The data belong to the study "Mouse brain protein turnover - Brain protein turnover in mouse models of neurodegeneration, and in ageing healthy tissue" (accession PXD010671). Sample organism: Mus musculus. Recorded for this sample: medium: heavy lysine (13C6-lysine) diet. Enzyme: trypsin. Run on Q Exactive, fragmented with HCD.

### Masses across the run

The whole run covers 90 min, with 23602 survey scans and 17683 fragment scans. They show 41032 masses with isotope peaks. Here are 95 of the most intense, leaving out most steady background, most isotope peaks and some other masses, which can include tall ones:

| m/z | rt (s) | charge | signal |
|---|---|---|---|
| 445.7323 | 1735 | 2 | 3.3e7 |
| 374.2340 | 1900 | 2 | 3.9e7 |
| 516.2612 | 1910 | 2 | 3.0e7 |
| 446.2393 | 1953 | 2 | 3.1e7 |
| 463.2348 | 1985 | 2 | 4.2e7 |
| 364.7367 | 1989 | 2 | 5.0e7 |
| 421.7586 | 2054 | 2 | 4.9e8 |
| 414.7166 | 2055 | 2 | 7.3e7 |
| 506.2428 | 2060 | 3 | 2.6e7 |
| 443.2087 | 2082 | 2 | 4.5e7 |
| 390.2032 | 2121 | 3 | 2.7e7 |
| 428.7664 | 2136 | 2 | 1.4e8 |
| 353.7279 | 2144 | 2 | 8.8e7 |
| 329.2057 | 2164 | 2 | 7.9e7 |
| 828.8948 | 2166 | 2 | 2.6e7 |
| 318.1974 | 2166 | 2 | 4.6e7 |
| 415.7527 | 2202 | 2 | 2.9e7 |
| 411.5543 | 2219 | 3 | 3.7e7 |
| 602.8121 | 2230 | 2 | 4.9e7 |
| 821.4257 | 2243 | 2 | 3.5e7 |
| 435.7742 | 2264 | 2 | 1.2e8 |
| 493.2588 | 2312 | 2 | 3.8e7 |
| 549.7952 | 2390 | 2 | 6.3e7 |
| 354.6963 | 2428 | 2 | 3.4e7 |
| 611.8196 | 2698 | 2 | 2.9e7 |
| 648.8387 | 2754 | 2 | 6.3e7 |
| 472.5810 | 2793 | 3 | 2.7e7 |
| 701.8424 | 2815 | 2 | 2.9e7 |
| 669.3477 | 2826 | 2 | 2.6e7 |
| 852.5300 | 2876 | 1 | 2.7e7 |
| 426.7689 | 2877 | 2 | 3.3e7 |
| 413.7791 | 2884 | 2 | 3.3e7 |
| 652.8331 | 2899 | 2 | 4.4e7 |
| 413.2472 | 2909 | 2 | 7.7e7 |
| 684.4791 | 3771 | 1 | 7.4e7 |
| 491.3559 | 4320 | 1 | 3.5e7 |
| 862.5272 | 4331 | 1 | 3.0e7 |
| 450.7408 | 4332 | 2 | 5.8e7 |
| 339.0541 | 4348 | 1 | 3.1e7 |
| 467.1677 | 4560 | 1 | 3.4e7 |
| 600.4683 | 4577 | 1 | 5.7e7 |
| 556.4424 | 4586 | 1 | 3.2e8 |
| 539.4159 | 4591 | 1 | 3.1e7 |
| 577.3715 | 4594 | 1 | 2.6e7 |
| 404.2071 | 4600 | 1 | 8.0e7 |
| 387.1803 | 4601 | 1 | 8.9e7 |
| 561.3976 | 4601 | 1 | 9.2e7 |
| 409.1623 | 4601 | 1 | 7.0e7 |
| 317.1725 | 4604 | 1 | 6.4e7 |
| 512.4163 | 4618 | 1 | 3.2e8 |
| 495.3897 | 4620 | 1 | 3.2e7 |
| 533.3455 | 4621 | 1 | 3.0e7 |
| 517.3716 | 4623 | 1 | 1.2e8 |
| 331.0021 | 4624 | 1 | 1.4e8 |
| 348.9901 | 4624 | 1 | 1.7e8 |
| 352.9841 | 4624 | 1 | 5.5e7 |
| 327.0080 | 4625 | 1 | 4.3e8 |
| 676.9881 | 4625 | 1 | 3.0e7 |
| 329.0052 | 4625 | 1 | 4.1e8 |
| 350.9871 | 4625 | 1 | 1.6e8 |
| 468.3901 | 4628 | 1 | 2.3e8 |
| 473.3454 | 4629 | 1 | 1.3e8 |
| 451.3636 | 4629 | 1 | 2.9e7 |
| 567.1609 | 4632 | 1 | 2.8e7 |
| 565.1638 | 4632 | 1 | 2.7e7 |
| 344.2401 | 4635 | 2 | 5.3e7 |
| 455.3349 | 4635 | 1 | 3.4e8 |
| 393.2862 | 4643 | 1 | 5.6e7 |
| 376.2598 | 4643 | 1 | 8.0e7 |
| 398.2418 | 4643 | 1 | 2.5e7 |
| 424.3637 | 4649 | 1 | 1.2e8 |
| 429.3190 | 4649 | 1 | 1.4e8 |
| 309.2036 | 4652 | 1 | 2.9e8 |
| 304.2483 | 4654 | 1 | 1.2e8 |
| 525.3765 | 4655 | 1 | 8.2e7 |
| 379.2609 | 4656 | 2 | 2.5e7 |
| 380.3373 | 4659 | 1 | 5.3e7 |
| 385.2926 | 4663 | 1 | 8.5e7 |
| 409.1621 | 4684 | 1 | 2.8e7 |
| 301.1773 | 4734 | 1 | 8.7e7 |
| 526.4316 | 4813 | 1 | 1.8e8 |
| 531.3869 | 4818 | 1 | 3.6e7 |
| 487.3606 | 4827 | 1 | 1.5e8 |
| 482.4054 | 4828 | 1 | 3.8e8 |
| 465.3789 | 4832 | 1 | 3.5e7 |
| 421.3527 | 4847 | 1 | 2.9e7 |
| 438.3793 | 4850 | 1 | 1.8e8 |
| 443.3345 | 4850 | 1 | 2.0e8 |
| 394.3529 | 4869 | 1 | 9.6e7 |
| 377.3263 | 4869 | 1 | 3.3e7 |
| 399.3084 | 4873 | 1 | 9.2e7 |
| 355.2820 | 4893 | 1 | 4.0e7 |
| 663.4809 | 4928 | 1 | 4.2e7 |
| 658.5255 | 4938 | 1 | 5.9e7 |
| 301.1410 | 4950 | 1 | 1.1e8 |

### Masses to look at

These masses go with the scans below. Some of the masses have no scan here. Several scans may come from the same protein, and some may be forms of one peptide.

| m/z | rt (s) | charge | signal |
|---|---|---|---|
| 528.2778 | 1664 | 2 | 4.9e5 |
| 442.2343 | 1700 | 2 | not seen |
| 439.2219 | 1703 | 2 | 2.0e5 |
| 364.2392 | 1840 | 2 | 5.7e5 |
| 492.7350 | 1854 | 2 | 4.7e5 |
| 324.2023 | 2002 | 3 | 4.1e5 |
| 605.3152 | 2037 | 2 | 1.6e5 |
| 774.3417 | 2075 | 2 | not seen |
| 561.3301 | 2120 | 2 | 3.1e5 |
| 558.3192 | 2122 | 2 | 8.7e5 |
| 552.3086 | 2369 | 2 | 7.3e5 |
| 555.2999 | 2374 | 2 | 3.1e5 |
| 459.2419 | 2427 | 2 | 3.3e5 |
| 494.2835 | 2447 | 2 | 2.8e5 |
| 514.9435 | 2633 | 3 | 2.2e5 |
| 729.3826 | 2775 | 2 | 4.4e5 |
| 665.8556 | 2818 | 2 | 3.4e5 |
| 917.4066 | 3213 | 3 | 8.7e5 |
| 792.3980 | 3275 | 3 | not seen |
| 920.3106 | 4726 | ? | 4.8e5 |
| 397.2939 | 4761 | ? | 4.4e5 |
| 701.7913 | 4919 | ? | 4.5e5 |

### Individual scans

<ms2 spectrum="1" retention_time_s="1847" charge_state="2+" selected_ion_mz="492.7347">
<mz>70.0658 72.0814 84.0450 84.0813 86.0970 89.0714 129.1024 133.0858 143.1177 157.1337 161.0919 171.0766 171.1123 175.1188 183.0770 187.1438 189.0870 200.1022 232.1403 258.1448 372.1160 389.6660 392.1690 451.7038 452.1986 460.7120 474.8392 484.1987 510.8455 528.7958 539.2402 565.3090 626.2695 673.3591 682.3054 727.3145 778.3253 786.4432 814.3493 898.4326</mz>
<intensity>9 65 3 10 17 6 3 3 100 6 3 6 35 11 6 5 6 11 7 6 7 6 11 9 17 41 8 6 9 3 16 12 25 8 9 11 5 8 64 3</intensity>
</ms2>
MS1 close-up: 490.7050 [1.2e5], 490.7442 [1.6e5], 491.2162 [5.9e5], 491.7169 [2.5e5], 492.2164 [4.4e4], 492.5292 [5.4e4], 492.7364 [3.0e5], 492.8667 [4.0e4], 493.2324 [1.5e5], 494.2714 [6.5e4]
Marked peaks:
y(1)	175.12
y(3)	392.17
y(4)	539.24
y(5)	626.27
y(6)	727.31
y(7)	814.35
b(2)	171.11
b(3)	258.14
a(2)	143.12
int ST-CO	161.09
int ST-H2O	171.08
int ST	189.09
imm(V)	72.08
Match: AVSTSFGC[Carbamidomethyl]R
Est. probability: 0.99
Other possibilities: none close
Source protein: Disco interacting protein 2 homolog C (Dip2c, E9PWR4)

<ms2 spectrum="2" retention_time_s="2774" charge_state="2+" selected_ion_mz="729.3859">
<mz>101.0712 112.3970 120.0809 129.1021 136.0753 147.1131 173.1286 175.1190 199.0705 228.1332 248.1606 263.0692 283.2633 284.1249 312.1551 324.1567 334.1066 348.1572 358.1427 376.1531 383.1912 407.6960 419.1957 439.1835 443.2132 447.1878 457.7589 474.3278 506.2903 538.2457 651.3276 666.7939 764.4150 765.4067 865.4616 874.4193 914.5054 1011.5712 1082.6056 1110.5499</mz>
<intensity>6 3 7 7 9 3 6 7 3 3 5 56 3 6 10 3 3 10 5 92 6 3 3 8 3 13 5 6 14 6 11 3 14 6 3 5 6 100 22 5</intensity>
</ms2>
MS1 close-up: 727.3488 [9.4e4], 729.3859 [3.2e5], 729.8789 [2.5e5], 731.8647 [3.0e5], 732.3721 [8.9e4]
Marked peaks:
y(1)	147.11
y(2)	248.16
y(4)	474.33
y(8)	914.51
y(8)++	457.76
y(9)	1011.57
y(9)++	506.29
y(10)	1082.61
b(2)	263.07
b(3)	376.15
b(4)	447.19
y(1)-H2O	129.10
b(2)-CH4SO	199.07
b(3)-CH4SO	312.16
b(3)-H2O	358.14
b(4)-CH4SO	383.19
a(3)	348.16
a(4)	419.20
int PPE	324.16
int PPED	439.18
Match: M[Oxidation]DLAPPEDVLLTK
Est. probability: 0.99
Other possibilities: none close
Source protein: Microtubule-associated protein 4 (Map4, P27546)

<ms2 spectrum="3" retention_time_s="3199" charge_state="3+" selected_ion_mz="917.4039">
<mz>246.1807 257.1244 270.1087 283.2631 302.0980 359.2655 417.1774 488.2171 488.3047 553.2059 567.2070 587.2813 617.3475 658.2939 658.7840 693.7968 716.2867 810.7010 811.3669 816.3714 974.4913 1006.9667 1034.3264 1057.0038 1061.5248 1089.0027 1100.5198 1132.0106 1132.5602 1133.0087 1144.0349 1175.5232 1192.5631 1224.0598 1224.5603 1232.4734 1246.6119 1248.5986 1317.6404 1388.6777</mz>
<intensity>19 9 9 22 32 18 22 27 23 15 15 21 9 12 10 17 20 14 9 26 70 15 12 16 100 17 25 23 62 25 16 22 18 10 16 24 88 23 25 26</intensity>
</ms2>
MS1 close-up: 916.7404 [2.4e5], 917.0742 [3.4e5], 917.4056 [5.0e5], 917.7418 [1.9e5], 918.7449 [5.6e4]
Marked peaks:
y(10)	1248.60
Match: EEYESFFEGQSAPWDSAKKDENR with an M+1 precursor
Est. probability: 0.35
Other possibilities: something unlisted, probability 0.65
Source protein: Receptor-type tyrosine-protein phosphatase mu (Ptprm, P28828), if the peptide is right

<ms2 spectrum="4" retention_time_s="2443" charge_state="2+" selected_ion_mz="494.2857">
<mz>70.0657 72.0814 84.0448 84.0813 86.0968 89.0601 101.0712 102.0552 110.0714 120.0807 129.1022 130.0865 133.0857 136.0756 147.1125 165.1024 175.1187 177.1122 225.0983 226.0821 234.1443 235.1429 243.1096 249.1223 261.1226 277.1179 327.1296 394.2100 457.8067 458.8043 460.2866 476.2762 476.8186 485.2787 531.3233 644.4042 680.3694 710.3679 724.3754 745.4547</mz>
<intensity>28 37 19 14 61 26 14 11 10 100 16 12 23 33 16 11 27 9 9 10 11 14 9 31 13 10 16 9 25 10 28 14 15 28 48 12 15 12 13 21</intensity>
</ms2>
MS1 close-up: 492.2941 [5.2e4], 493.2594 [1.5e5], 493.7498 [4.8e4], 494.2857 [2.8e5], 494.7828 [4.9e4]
Marked peaks:
y(1)	175.12
y(4)	460.29
y(5)	531.32
y(6)	644.40
y(7)	745.45
b(2)	243.11
b(2)-H2O	225.10
b(2)-NH3	226.08
b(3)-NH3	327.13
a(1)	101.07
precursor-H2O++	485.28
imm(Q-NH3)	84.04
imm(L/I)	86.10
Match: QNTLAALTR
Est. probability: 0.99
Other possibilities: none close
Source protein: Adenylate cyclase type 8 (Adcy8, P97490)

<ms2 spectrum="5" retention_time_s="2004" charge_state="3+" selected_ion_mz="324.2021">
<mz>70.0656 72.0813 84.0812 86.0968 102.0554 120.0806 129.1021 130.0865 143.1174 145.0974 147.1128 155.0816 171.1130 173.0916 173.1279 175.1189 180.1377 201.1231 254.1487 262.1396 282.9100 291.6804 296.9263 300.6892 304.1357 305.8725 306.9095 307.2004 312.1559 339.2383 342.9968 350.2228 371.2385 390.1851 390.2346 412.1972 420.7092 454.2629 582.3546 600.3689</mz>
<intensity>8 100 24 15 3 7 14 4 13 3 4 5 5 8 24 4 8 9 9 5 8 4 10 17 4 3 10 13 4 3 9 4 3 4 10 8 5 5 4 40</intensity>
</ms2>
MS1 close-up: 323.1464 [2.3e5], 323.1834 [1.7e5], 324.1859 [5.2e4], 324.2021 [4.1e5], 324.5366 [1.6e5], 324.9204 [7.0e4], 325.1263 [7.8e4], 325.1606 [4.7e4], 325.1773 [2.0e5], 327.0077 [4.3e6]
Marked peaks:
y(1)	147.11
y(2)	262.14
y(3)	390.23
y(5)	600.37
y(5)++	300.69
y(6)++	350.22
b(2)	171.11
y(1)-H2O	129.10
y(1)-NH3	130.09
y(5)-H2O	582.35
y(5)-H2O++	291.68
b(3)-H2O	254.15
a(2)	143.12
int AT-CO	145.10
int AT-H2O	155.08
int AT	173.09
int TV-CO	173.13
int TV	201.12
int PIK	339.24
int PIKD	454.26
imm(P)	70.07
imm(V)	72.08
imm(K-NH3)	84.08
imm(L/I)	86.10
Match: VATVPIKDK
Est. probability: 0.99
Other possibilities: none close
Source protein: Microtubule-associated protein 4 (Map4, P27546)

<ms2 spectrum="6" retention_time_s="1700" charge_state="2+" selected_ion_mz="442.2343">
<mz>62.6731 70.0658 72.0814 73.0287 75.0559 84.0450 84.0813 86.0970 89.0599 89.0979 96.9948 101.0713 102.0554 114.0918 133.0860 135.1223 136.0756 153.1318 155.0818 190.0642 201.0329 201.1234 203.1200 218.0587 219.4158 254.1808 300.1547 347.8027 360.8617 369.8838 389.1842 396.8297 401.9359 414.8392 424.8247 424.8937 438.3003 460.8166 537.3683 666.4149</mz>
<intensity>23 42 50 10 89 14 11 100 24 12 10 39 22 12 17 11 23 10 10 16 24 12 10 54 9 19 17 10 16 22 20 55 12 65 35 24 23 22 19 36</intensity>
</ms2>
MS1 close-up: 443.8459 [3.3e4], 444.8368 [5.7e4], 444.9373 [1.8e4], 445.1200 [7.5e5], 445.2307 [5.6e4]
Marked peaks:
y(1)	153.13
y(2)	254.18
y(4)	438.30
y(5)	537.37
y(6)	666.41
b(2)	218.06
y(1)-H2O	135.12
a(2)	190.06
int EVA	300.15
imm(V)	72.08
imm(E-H2O)	84.05
imm(L/I)	86.10
imm(E)	102.06
Match: GC[Carbamidomethyl]EVALTK[Label:13C(6)]
Est. probability: 0.99
Other possibilities: none close
Source protein: MKIAA0743 protein (mKIAA0743, Q6ZQ56)

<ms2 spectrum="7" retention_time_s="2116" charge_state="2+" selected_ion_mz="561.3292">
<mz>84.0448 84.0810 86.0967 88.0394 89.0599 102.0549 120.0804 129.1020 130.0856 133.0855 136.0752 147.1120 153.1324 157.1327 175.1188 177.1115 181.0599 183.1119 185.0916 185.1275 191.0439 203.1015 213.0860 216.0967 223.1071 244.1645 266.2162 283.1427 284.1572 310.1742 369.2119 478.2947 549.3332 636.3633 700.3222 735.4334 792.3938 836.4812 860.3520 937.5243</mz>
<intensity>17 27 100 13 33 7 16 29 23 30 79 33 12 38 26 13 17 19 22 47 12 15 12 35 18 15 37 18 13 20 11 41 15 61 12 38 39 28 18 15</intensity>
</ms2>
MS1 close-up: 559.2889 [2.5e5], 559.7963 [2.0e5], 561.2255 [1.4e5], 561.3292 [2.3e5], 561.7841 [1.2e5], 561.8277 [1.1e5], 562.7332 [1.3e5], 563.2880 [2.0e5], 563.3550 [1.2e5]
Marked peaks:
y(1)	153.13
y(2)	266.22
y(4)	478.29
y(5)	549.33
y(6)	636.36
y(7)	735.43
y(8)	836.48
y(9)	937.52
b(2)	185.13
y(6)-NH3++	310.17
b(4)-H2O	369.21
a(2)	157.13
int PD-CO	185.09
int TT	203.10
int PD	213.09
imm(L/I)	86.10
imm(D)	88.04
Match: LATTVSAPDLK[Label:13C(6)]
Est. probability: 0.99
Other possibilities: none close
Source protein: Microtubule-associated protein 4 (Map4, P27546)

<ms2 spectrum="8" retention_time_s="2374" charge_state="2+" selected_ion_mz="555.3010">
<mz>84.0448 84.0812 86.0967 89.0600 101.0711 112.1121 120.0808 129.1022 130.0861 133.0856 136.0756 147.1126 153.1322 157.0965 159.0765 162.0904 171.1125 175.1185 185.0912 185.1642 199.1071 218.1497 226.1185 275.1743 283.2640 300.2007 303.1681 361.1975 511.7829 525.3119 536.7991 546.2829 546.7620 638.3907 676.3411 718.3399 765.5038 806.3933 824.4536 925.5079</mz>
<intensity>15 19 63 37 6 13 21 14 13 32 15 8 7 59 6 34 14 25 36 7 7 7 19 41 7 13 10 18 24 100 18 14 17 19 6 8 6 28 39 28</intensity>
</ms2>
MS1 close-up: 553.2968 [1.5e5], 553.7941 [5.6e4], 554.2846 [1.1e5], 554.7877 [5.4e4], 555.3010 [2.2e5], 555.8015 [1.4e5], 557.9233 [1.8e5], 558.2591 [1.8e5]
Marked peaks:
y(1)	153.13
y(2)	300.20
y(4)	525.31
y(5)	638.39
y(7)	824.45
y(8)	925.51
y(9)++	511.78
b(2)	185.09
a(2)	157.10
int TG	159.08
int PT-CO	171.11
int PT	199.11
int PQ	226.12
imm(E-H2O)	84.04
imm(L/I)	86.10
imm(Q)	101.07
imm(F)	120.08
Match: SPTGEIPQFK[Label:13C(6)]
Est. probability: 0.99
Other possibilities: none close
Source protein: Disco interacting protein 2 homolog C (Dip2c, E9PWR4)

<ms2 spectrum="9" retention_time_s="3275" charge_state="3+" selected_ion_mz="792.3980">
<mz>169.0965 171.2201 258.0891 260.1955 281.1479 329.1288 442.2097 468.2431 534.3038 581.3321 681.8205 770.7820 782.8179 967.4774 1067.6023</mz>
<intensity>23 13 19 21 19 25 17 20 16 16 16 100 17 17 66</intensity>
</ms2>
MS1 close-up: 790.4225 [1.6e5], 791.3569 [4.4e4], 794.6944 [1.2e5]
Marked peaks:
y(4)	468.24
y(5)	581.33
y(9)	1067.60
y(9)++	534.30
b(2)	169.10
b(3)	329.13
b(4)	442.21
int PC[Carbamidomethyl]	258.09
Match: APC[Carbamidomethyl]LTTM[Oxidation]DTN[Deamidated]GKPLYILTYGK with an M+1 precursor
Est. probability: 0.55
Other possibilities: APC[Carbamidomethyl]LTTM[Oxidation]DTNGKPLYILTYGK with an M+2 precursor, probability 0.35
The 1 Da shift has two readings: isotope or deamidation.
Source protein: Disco interacting protein 2 homolog C (Dip2c, E9PWR4)

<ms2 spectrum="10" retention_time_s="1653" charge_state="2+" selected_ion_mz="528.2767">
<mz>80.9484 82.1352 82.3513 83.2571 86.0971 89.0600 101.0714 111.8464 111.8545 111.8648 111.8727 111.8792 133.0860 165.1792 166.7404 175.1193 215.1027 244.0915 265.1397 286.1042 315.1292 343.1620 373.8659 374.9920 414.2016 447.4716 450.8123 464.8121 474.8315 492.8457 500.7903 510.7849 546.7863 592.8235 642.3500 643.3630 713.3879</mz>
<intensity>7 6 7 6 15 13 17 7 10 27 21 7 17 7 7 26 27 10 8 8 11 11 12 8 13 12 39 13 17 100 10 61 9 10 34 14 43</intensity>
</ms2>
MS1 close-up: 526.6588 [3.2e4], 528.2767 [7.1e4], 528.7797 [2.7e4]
Marked peaks:
y(1)	175.12
y(4)++	265.14
y(5)	642.35
y(6)	713.39
b(2)	215.10
b(3)	343.16
b(4)	414.20
int DQA	315.13
imm(L/I)	86.10
imm(Q)	101.07
Match: VDQALPQER
Est. probability: 0.99
Other possibilities: none close
Source protein: Disco interacting protein 2 homolog C (Dip2c, E9PWR4)

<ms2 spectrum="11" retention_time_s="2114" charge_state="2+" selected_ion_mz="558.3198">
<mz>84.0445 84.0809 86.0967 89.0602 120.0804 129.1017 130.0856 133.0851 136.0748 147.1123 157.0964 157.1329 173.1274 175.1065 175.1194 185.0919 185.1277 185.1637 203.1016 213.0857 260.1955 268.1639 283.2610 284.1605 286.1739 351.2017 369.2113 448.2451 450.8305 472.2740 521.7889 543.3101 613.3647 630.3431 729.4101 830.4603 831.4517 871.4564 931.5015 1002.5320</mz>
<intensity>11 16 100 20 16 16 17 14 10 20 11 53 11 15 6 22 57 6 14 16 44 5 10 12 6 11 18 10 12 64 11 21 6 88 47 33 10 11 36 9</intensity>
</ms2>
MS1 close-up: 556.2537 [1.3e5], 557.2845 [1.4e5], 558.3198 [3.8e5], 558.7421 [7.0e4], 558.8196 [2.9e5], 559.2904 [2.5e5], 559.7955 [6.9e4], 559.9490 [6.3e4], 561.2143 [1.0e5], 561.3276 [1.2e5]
Relative to scan 7, the neutral mass is about 6.02 Da lighter. The peaks in common include scan 7's b(2). Shifted by that mass: that scan's y(1) to 147.11, y(2) to 260.20, y(4) to 472.27, y(5) to 543.31, y(6) to 630.34.
Marked peaks:
y(1)	147.11
y(2)	260.20
y(4)	472.27
y(5)	543.31
y(6)	630.34
y(7)	729.41
y(8)	830.46
y(9)	931.50
y(10)	1002.53
b(2)	185.13
b(3)	286.17
y(1)-H2O	129.10
y(1)-NH3	130.09
b(3)-H2O	268.16
b(4)-H2O	369.21
a(2)	157.13
int TT-CO	175.11
int PD-CO	185.09
int TT	203.10
int PD	213.09
imm(K-NH3)	84.08
imm(L/I)	86.10
Match: LATTVSAPDLK
Est. probability: 0.99
Other possibilities: none close
Source protein: Microtubule-associated protein 4 (Map4, P27546)

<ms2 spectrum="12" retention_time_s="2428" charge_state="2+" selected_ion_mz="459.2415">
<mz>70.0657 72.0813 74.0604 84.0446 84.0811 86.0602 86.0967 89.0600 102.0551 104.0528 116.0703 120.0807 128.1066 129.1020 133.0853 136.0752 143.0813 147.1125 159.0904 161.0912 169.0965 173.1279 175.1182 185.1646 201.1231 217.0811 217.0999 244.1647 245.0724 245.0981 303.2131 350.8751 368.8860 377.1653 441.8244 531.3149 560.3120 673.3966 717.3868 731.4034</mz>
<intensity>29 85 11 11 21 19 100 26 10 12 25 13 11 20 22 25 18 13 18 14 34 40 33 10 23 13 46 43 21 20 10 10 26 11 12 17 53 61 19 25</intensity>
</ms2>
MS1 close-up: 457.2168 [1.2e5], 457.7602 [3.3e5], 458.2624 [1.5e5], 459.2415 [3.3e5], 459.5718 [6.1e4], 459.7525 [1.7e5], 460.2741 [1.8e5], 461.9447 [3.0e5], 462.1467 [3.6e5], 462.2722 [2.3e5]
Marked peaks: no assignments
Match: no confident match

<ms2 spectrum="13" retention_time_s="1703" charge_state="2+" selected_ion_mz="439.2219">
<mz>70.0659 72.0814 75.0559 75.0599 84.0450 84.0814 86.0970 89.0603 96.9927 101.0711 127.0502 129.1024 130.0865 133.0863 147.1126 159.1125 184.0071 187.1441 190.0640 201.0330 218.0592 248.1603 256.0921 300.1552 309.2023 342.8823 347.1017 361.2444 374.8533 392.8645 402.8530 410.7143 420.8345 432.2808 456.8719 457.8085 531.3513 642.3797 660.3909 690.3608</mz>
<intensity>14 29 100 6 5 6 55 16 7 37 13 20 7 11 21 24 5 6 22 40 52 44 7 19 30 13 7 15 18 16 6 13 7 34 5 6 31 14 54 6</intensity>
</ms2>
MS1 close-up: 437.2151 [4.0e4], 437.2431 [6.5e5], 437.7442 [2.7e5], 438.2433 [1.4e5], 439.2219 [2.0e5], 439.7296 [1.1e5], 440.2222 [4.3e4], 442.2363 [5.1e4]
Relative to scan 6, this peptide measures about 6.02 Da lighter. Recurring here: that scan's b(2). Moved by the same mass: scan 6's y(1) to 147.11, y(2) to 248.16, y(4) to 432.28, y(5) to 531.35, y(6) to 660.39.
Marked peaks:
y(1)	147.11
y(2)	248.16
y(3)	361.24
y(4)	432.28
y(5)	531.35
y(6)	660.39
y(7)++	410.71
b(2)	218.06
b(3)	347.10
y(1)-H2O	129.10
y(1)-NH3	130.09
y(6)-H2O	642.38
a(2)	190.06
int EVA	300.16
imm(V)	72.08
imm(E-H2O)	84.05
imm(K-NH3)	84.08
imm(L/I)	86.10
Match: GC[Carbamidomethyl]EVALTK
Est. probability: 0.90
Other possibilities: none close
Source protein: MKIAA0743 protein (mKIAA0743, Q6ZQ56)

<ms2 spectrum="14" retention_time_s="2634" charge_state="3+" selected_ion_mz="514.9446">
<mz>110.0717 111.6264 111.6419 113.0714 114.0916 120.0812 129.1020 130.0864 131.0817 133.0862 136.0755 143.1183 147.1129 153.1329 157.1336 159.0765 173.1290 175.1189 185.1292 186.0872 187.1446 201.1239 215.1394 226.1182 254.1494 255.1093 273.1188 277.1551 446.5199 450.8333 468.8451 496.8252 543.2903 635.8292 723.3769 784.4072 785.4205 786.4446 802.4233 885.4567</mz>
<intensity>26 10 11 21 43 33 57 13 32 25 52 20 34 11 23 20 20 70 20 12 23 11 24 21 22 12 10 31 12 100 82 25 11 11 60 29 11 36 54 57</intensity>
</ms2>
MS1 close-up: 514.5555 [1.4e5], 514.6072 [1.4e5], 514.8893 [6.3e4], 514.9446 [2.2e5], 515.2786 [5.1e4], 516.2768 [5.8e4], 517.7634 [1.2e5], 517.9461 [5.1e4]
Marked peaks:
y(1)	147.11
y(6)	784.41
y(7)	885.46
y(9)++	543.29
y(11)++	635.83
b(2)	159.08
y(1)-H2O	129.10
y(1)-NH3	130.09
b(3)-H2O	254.15
a(2)	131.08
int ANS-H2O	255.11
int ANS	273.12
imm(H)	110.07
Match: GTIANSLTC[Carbamidomethyl]VQLHK with an M+1 precursor
Est. probability: 0.90
Other possibilities: none close
Source protein: Disco interacting protein 2 homolog C (Dip2c, E9PWR4)

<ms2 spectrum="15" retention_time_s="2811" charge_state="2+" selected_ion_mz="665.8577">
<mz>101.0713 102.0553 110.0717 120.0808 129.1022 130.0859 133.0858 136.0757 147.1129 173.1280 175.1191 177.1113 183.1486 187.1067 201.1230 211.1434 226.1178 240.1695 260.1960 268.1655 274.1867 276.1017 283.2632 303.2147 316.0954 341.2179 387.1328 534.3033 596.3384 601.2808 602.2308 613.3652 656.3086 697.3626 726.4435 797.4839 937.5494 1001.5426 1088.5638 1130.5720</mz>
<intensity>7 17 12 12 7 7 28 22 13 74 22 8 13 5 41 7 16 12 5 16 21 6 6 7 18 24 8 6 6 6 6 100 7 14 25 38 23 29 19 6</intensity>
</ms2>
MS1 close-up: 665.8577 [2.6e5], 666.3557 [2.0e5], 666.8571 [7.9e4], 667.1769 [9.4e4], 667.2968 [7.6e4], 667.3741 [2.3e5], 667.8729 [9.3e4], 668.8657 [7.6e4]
Marked peaks:
y(1)	175.12
y(2)	274.19
y(5)	613.37
y(6)	726.44
y(7)	797.48
y(9)	1001.54
b(2)	201.12
y(5)-NH3	596.34
y(9)-CH4SO	937.55
a(2)	173.13
int LP-CO	183.15
int LP	211.14
int GM[Oxidation]A	276.10
imm(E)	102.06
Match: SLEGM[Oxidation]ALPLEVR
Est. probability: 0.99
Other possibilities: none close
Source protein: Disco interacting protein 2 homolog C (Dip2c, E9PWR4)

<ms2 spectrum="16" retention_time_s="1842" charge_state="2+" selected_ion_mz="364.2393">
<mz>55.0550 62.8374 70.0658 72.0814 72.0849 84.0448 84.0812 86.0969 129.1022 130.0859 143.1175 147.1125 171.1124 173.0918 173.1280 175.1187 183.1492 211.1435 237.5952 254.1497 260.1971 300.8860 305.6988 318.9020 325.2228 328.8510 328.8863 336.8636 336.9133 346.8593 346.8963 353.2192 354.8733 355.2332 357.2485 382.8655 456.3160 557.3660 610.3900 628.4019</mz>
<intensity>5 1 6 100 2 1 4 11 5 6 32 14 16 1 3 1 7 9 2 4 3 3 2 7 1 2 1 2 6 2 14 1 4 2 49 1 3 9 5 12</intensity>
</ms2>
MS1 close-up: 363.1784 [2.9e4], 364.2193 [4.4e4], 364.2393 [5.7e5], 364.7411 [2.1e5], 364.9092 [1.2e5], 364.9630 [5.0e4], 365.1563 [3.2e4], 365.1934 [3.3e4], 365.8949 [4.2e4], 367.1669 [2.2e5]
Against scan 5, the neutral mass is about 243.12 Da lighter. Shared peaks include that scan's b(2) and y(1). Shifted by that mass: that scan's y(5) to 357.25 (y(3) here).
Marked peaks:
y(1)	147.11
y(2)	260.20
y(3)	357.25
y(4)	456.32
y(5)	557.37
y(6)	628.40
b(2)	171.11
y(1)-H2O	129.10
y(1)-NH3	130.09
y(6)-H2O	610.39
y(6)-H2O++	305.70
b(3)-H2O	254.15
b(4)-H2O	353.22
a(2)	143.12
precursor-H2O++	355.23
int AT	173.09
int PI-CO	183.15
int PI	211.14
imm(P)	70.07
imm(V)	72.08
imm(K-NH3)	84.08
imm(L/I)	86.10
Match: VATVPIK
Est. probability: 0.99
Other possibilities: none close
Source protein: Microtubule-associated protein 4 (Map4, P27546)

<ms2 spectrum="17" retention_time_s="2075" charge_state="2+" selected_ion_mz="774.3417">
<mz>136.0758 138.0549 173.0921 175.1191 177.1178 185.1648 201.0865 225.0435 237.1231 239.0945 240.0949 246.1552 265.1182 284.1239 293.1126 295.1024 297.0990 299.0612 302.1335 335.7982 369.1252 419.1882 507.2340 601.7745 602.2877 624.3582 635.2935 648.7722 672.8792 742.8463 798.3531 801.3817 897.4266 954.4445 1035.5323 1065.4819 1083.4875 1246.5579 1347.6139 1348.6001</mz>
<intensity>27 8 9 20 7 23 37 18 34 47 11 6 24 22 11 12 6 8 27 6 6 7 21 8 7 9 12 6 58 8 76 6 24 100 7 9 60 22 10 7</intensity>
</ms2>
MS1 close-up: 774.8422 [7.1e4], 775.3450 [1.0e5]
Marked peaks:
y(1)	175.12
y(2)	246.16
y(4)	507.23
y(5)	635.29
y(6)	798.35
y(7)	897.43
y(8)	954.44
y(9)	1083.49
y(10)	1246.56
y(11)	1347.61
b(2)	201.09
b(3)	302.13
y(9)-H2O	1065.48
b(3)-H2O	284.12
a(2)	173.09
int TY-CO	237.12
int TY	265.12
int YE	293.11
imm(Y)	136.08
Match: AETYEGVYQC[Carbamidomethyl]TAR
Est. probability: 0.99
Other possibilities: none close
Source protein: Neuronal cell adhesion molecule (Nrcam, Q810U4)

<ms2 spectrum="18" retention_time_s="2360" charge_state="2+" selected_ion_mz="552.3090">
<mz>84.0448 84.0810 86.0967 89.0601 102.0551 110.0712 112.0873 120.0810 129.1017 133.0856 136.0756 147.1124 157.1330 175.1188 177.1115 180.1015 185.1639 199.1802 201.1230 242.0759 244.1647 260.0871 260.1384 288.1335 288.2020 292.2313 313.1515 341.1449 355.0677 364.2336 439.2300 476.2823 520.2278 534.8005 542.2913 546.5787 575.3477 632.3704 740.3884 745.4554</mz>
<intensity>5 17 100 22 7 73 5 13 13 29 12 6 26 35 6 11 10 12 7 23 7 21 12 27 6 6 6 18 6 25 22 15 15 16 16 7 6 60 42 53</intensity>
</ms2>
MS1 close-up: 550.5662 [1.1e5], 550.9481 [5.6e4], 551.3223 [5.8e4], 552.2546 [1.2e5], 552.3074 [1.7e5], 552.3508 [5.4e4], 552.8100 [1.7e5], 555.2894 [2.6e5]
Marked peaks:
y(1)	175.12
y(4)	476.28
y(5)	575.35
y(6)	632.37
y(7)	745.46
b(3)	260.09
b(3)-H2O	242.08
b(4)-H2O	341.14
int VT	201.12
imm(L/I)	86.10
imm(R-NH3)	112.09
Match: DGSVLGVTVTR
Est. probability: 0.99
Other possibilities: none close
Source protein: Disco interacting protein 2 homolog C (Dip2c, E9PWR4)

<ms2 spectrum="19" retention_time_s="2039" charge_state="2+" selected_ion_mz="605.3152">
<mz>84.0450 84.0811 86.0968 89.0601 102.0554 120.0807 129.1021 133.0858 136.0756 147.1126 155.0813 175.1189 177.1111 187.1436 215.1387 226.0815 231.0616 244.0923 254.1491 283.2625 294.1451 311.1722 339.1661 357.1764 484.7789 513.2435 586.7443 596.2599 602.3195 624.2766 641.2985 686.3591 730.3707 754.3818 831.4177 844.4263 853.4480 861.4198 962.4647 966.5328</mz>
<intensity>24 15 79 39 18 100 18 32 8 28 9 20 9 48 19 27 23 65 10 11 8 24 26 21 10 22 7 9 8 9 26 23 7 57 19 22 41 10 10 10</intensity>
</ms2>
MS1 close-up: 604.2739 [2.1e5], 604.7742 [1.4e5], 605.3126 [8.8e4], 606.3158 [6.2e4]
Marked peaks:
y(4)	513.24
y(5)	641.30
y(6)	754.38
y(7)	853.45
y(8)	966.53
b(2)	244.09
b(3)	357.18
y(5)-NH3	624.28
b(2)-H2O	226.08
b(3)-H2O	339.17
a(1)	102.06
imm(E-H2O)	84.05
imm(L/I)	86.10
Match: ENIVIQC[Carbamidomethyl]EAK[Label:13C(6)]
Est. probability: 0.99
Other possibilities: none close
Source protein: Neuronal cell adhesion molecule (Nrcam, Q810U4)

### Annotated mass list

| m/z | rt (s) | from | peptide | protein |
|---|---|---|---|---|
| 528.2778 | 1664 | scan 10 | VDQALPQER | Dip2c |
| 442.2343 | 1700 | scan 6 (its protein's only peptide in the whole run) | GC[Carbamidomethyl]EVALTK[Label:13C(6)] | MKIAA0743 protein (Q6ZQ56) (rests on one peptide) |
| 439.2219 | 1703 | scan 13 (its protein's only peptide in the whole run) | GC[Carbamidomethyl]EVALTK | MKIAA0743 protein (Q6ZQ56) (rests on one peptide) |
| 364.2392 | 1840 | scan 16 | VATVPIK | Map4 |
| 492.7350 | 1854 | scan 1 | AVSTSFGC[Carbamidomethyl]R | Dip2c |
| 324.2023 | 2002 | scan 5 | VATVPIKDK | Map4 |
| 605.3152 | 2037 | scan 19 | ENIVIQC[Carbamidomethyl]EAK[Label:13C(6)] | Nrcam |
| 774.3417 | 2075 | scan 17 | AETYEGVYQC[Carbamidomethyl]TAR | Nrcam |
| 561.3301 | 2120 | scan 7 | LATTVSAPDLK[Label:13C(6)] | Map4 |
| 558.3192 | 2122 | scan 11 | LATTVSAPDLK | Map4 |
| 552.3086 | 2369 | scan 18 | DGSVLGVTVTR | Dip2c |
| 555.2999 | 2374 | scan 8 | SPTGEIPQFK[Label:13C(6)] | Dip2c |
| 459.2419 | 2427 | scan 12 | unlabelled | - |
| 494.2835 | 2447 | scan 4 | QNTLAALTR | Adcy8 |
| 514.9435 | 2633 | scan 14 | GTIANSLTC[Carbamidomethyl]VQLHK with an M+1 precursor | Dip2c |
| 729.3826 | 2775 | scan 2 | M[Oxidation]DLAPPEDVLLTK | Map4 |
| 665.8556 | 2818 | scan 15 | SLEGM[Oxidation]ALPLEVR | Dip2c |
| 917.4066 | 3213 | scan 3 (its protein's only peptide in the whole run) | EEYESFFEGQSAPWDSAKKDENR with an M+1 precursor (only a guess) | Ptprm, if the peptide is right (rests on one peptide) |
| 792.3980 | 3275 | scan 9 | APC[Carbamidomethyl]LTTM[Oxidation]DTN[Deamidated]GKPLYILTYGK with an M+1 precursor (uncertain) | Dip2c |
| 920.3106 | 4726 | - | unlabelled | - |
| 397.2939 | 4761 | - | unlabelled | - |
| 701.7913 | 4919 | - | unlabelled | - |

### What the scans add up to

- Scans 1, 8, 9, 10, 14, 15 and 18: 7 peptides of Disco interacting protein 2 homolog C (Dip2c, E9PWR4). These scans cover residues 5-16, 54-62, 334-354, 452-461, 504-514, 997-1010 and 1293-1301 of its 1557 residues.
- Scans 2, 5, 7, 11 and 16: 4 peptides of Microtubule-associated protein 4 (Map4, P27546). These scans cover residues 357-369, 558-566 and 896-906 of its 1125 residues.
- Scans 17 and 19: 2 peptides of Neuronal cell adhesion molecule (Nrcam, Q810U4). These scans cover residues 56-65 and 108-120 of its 1256 residues.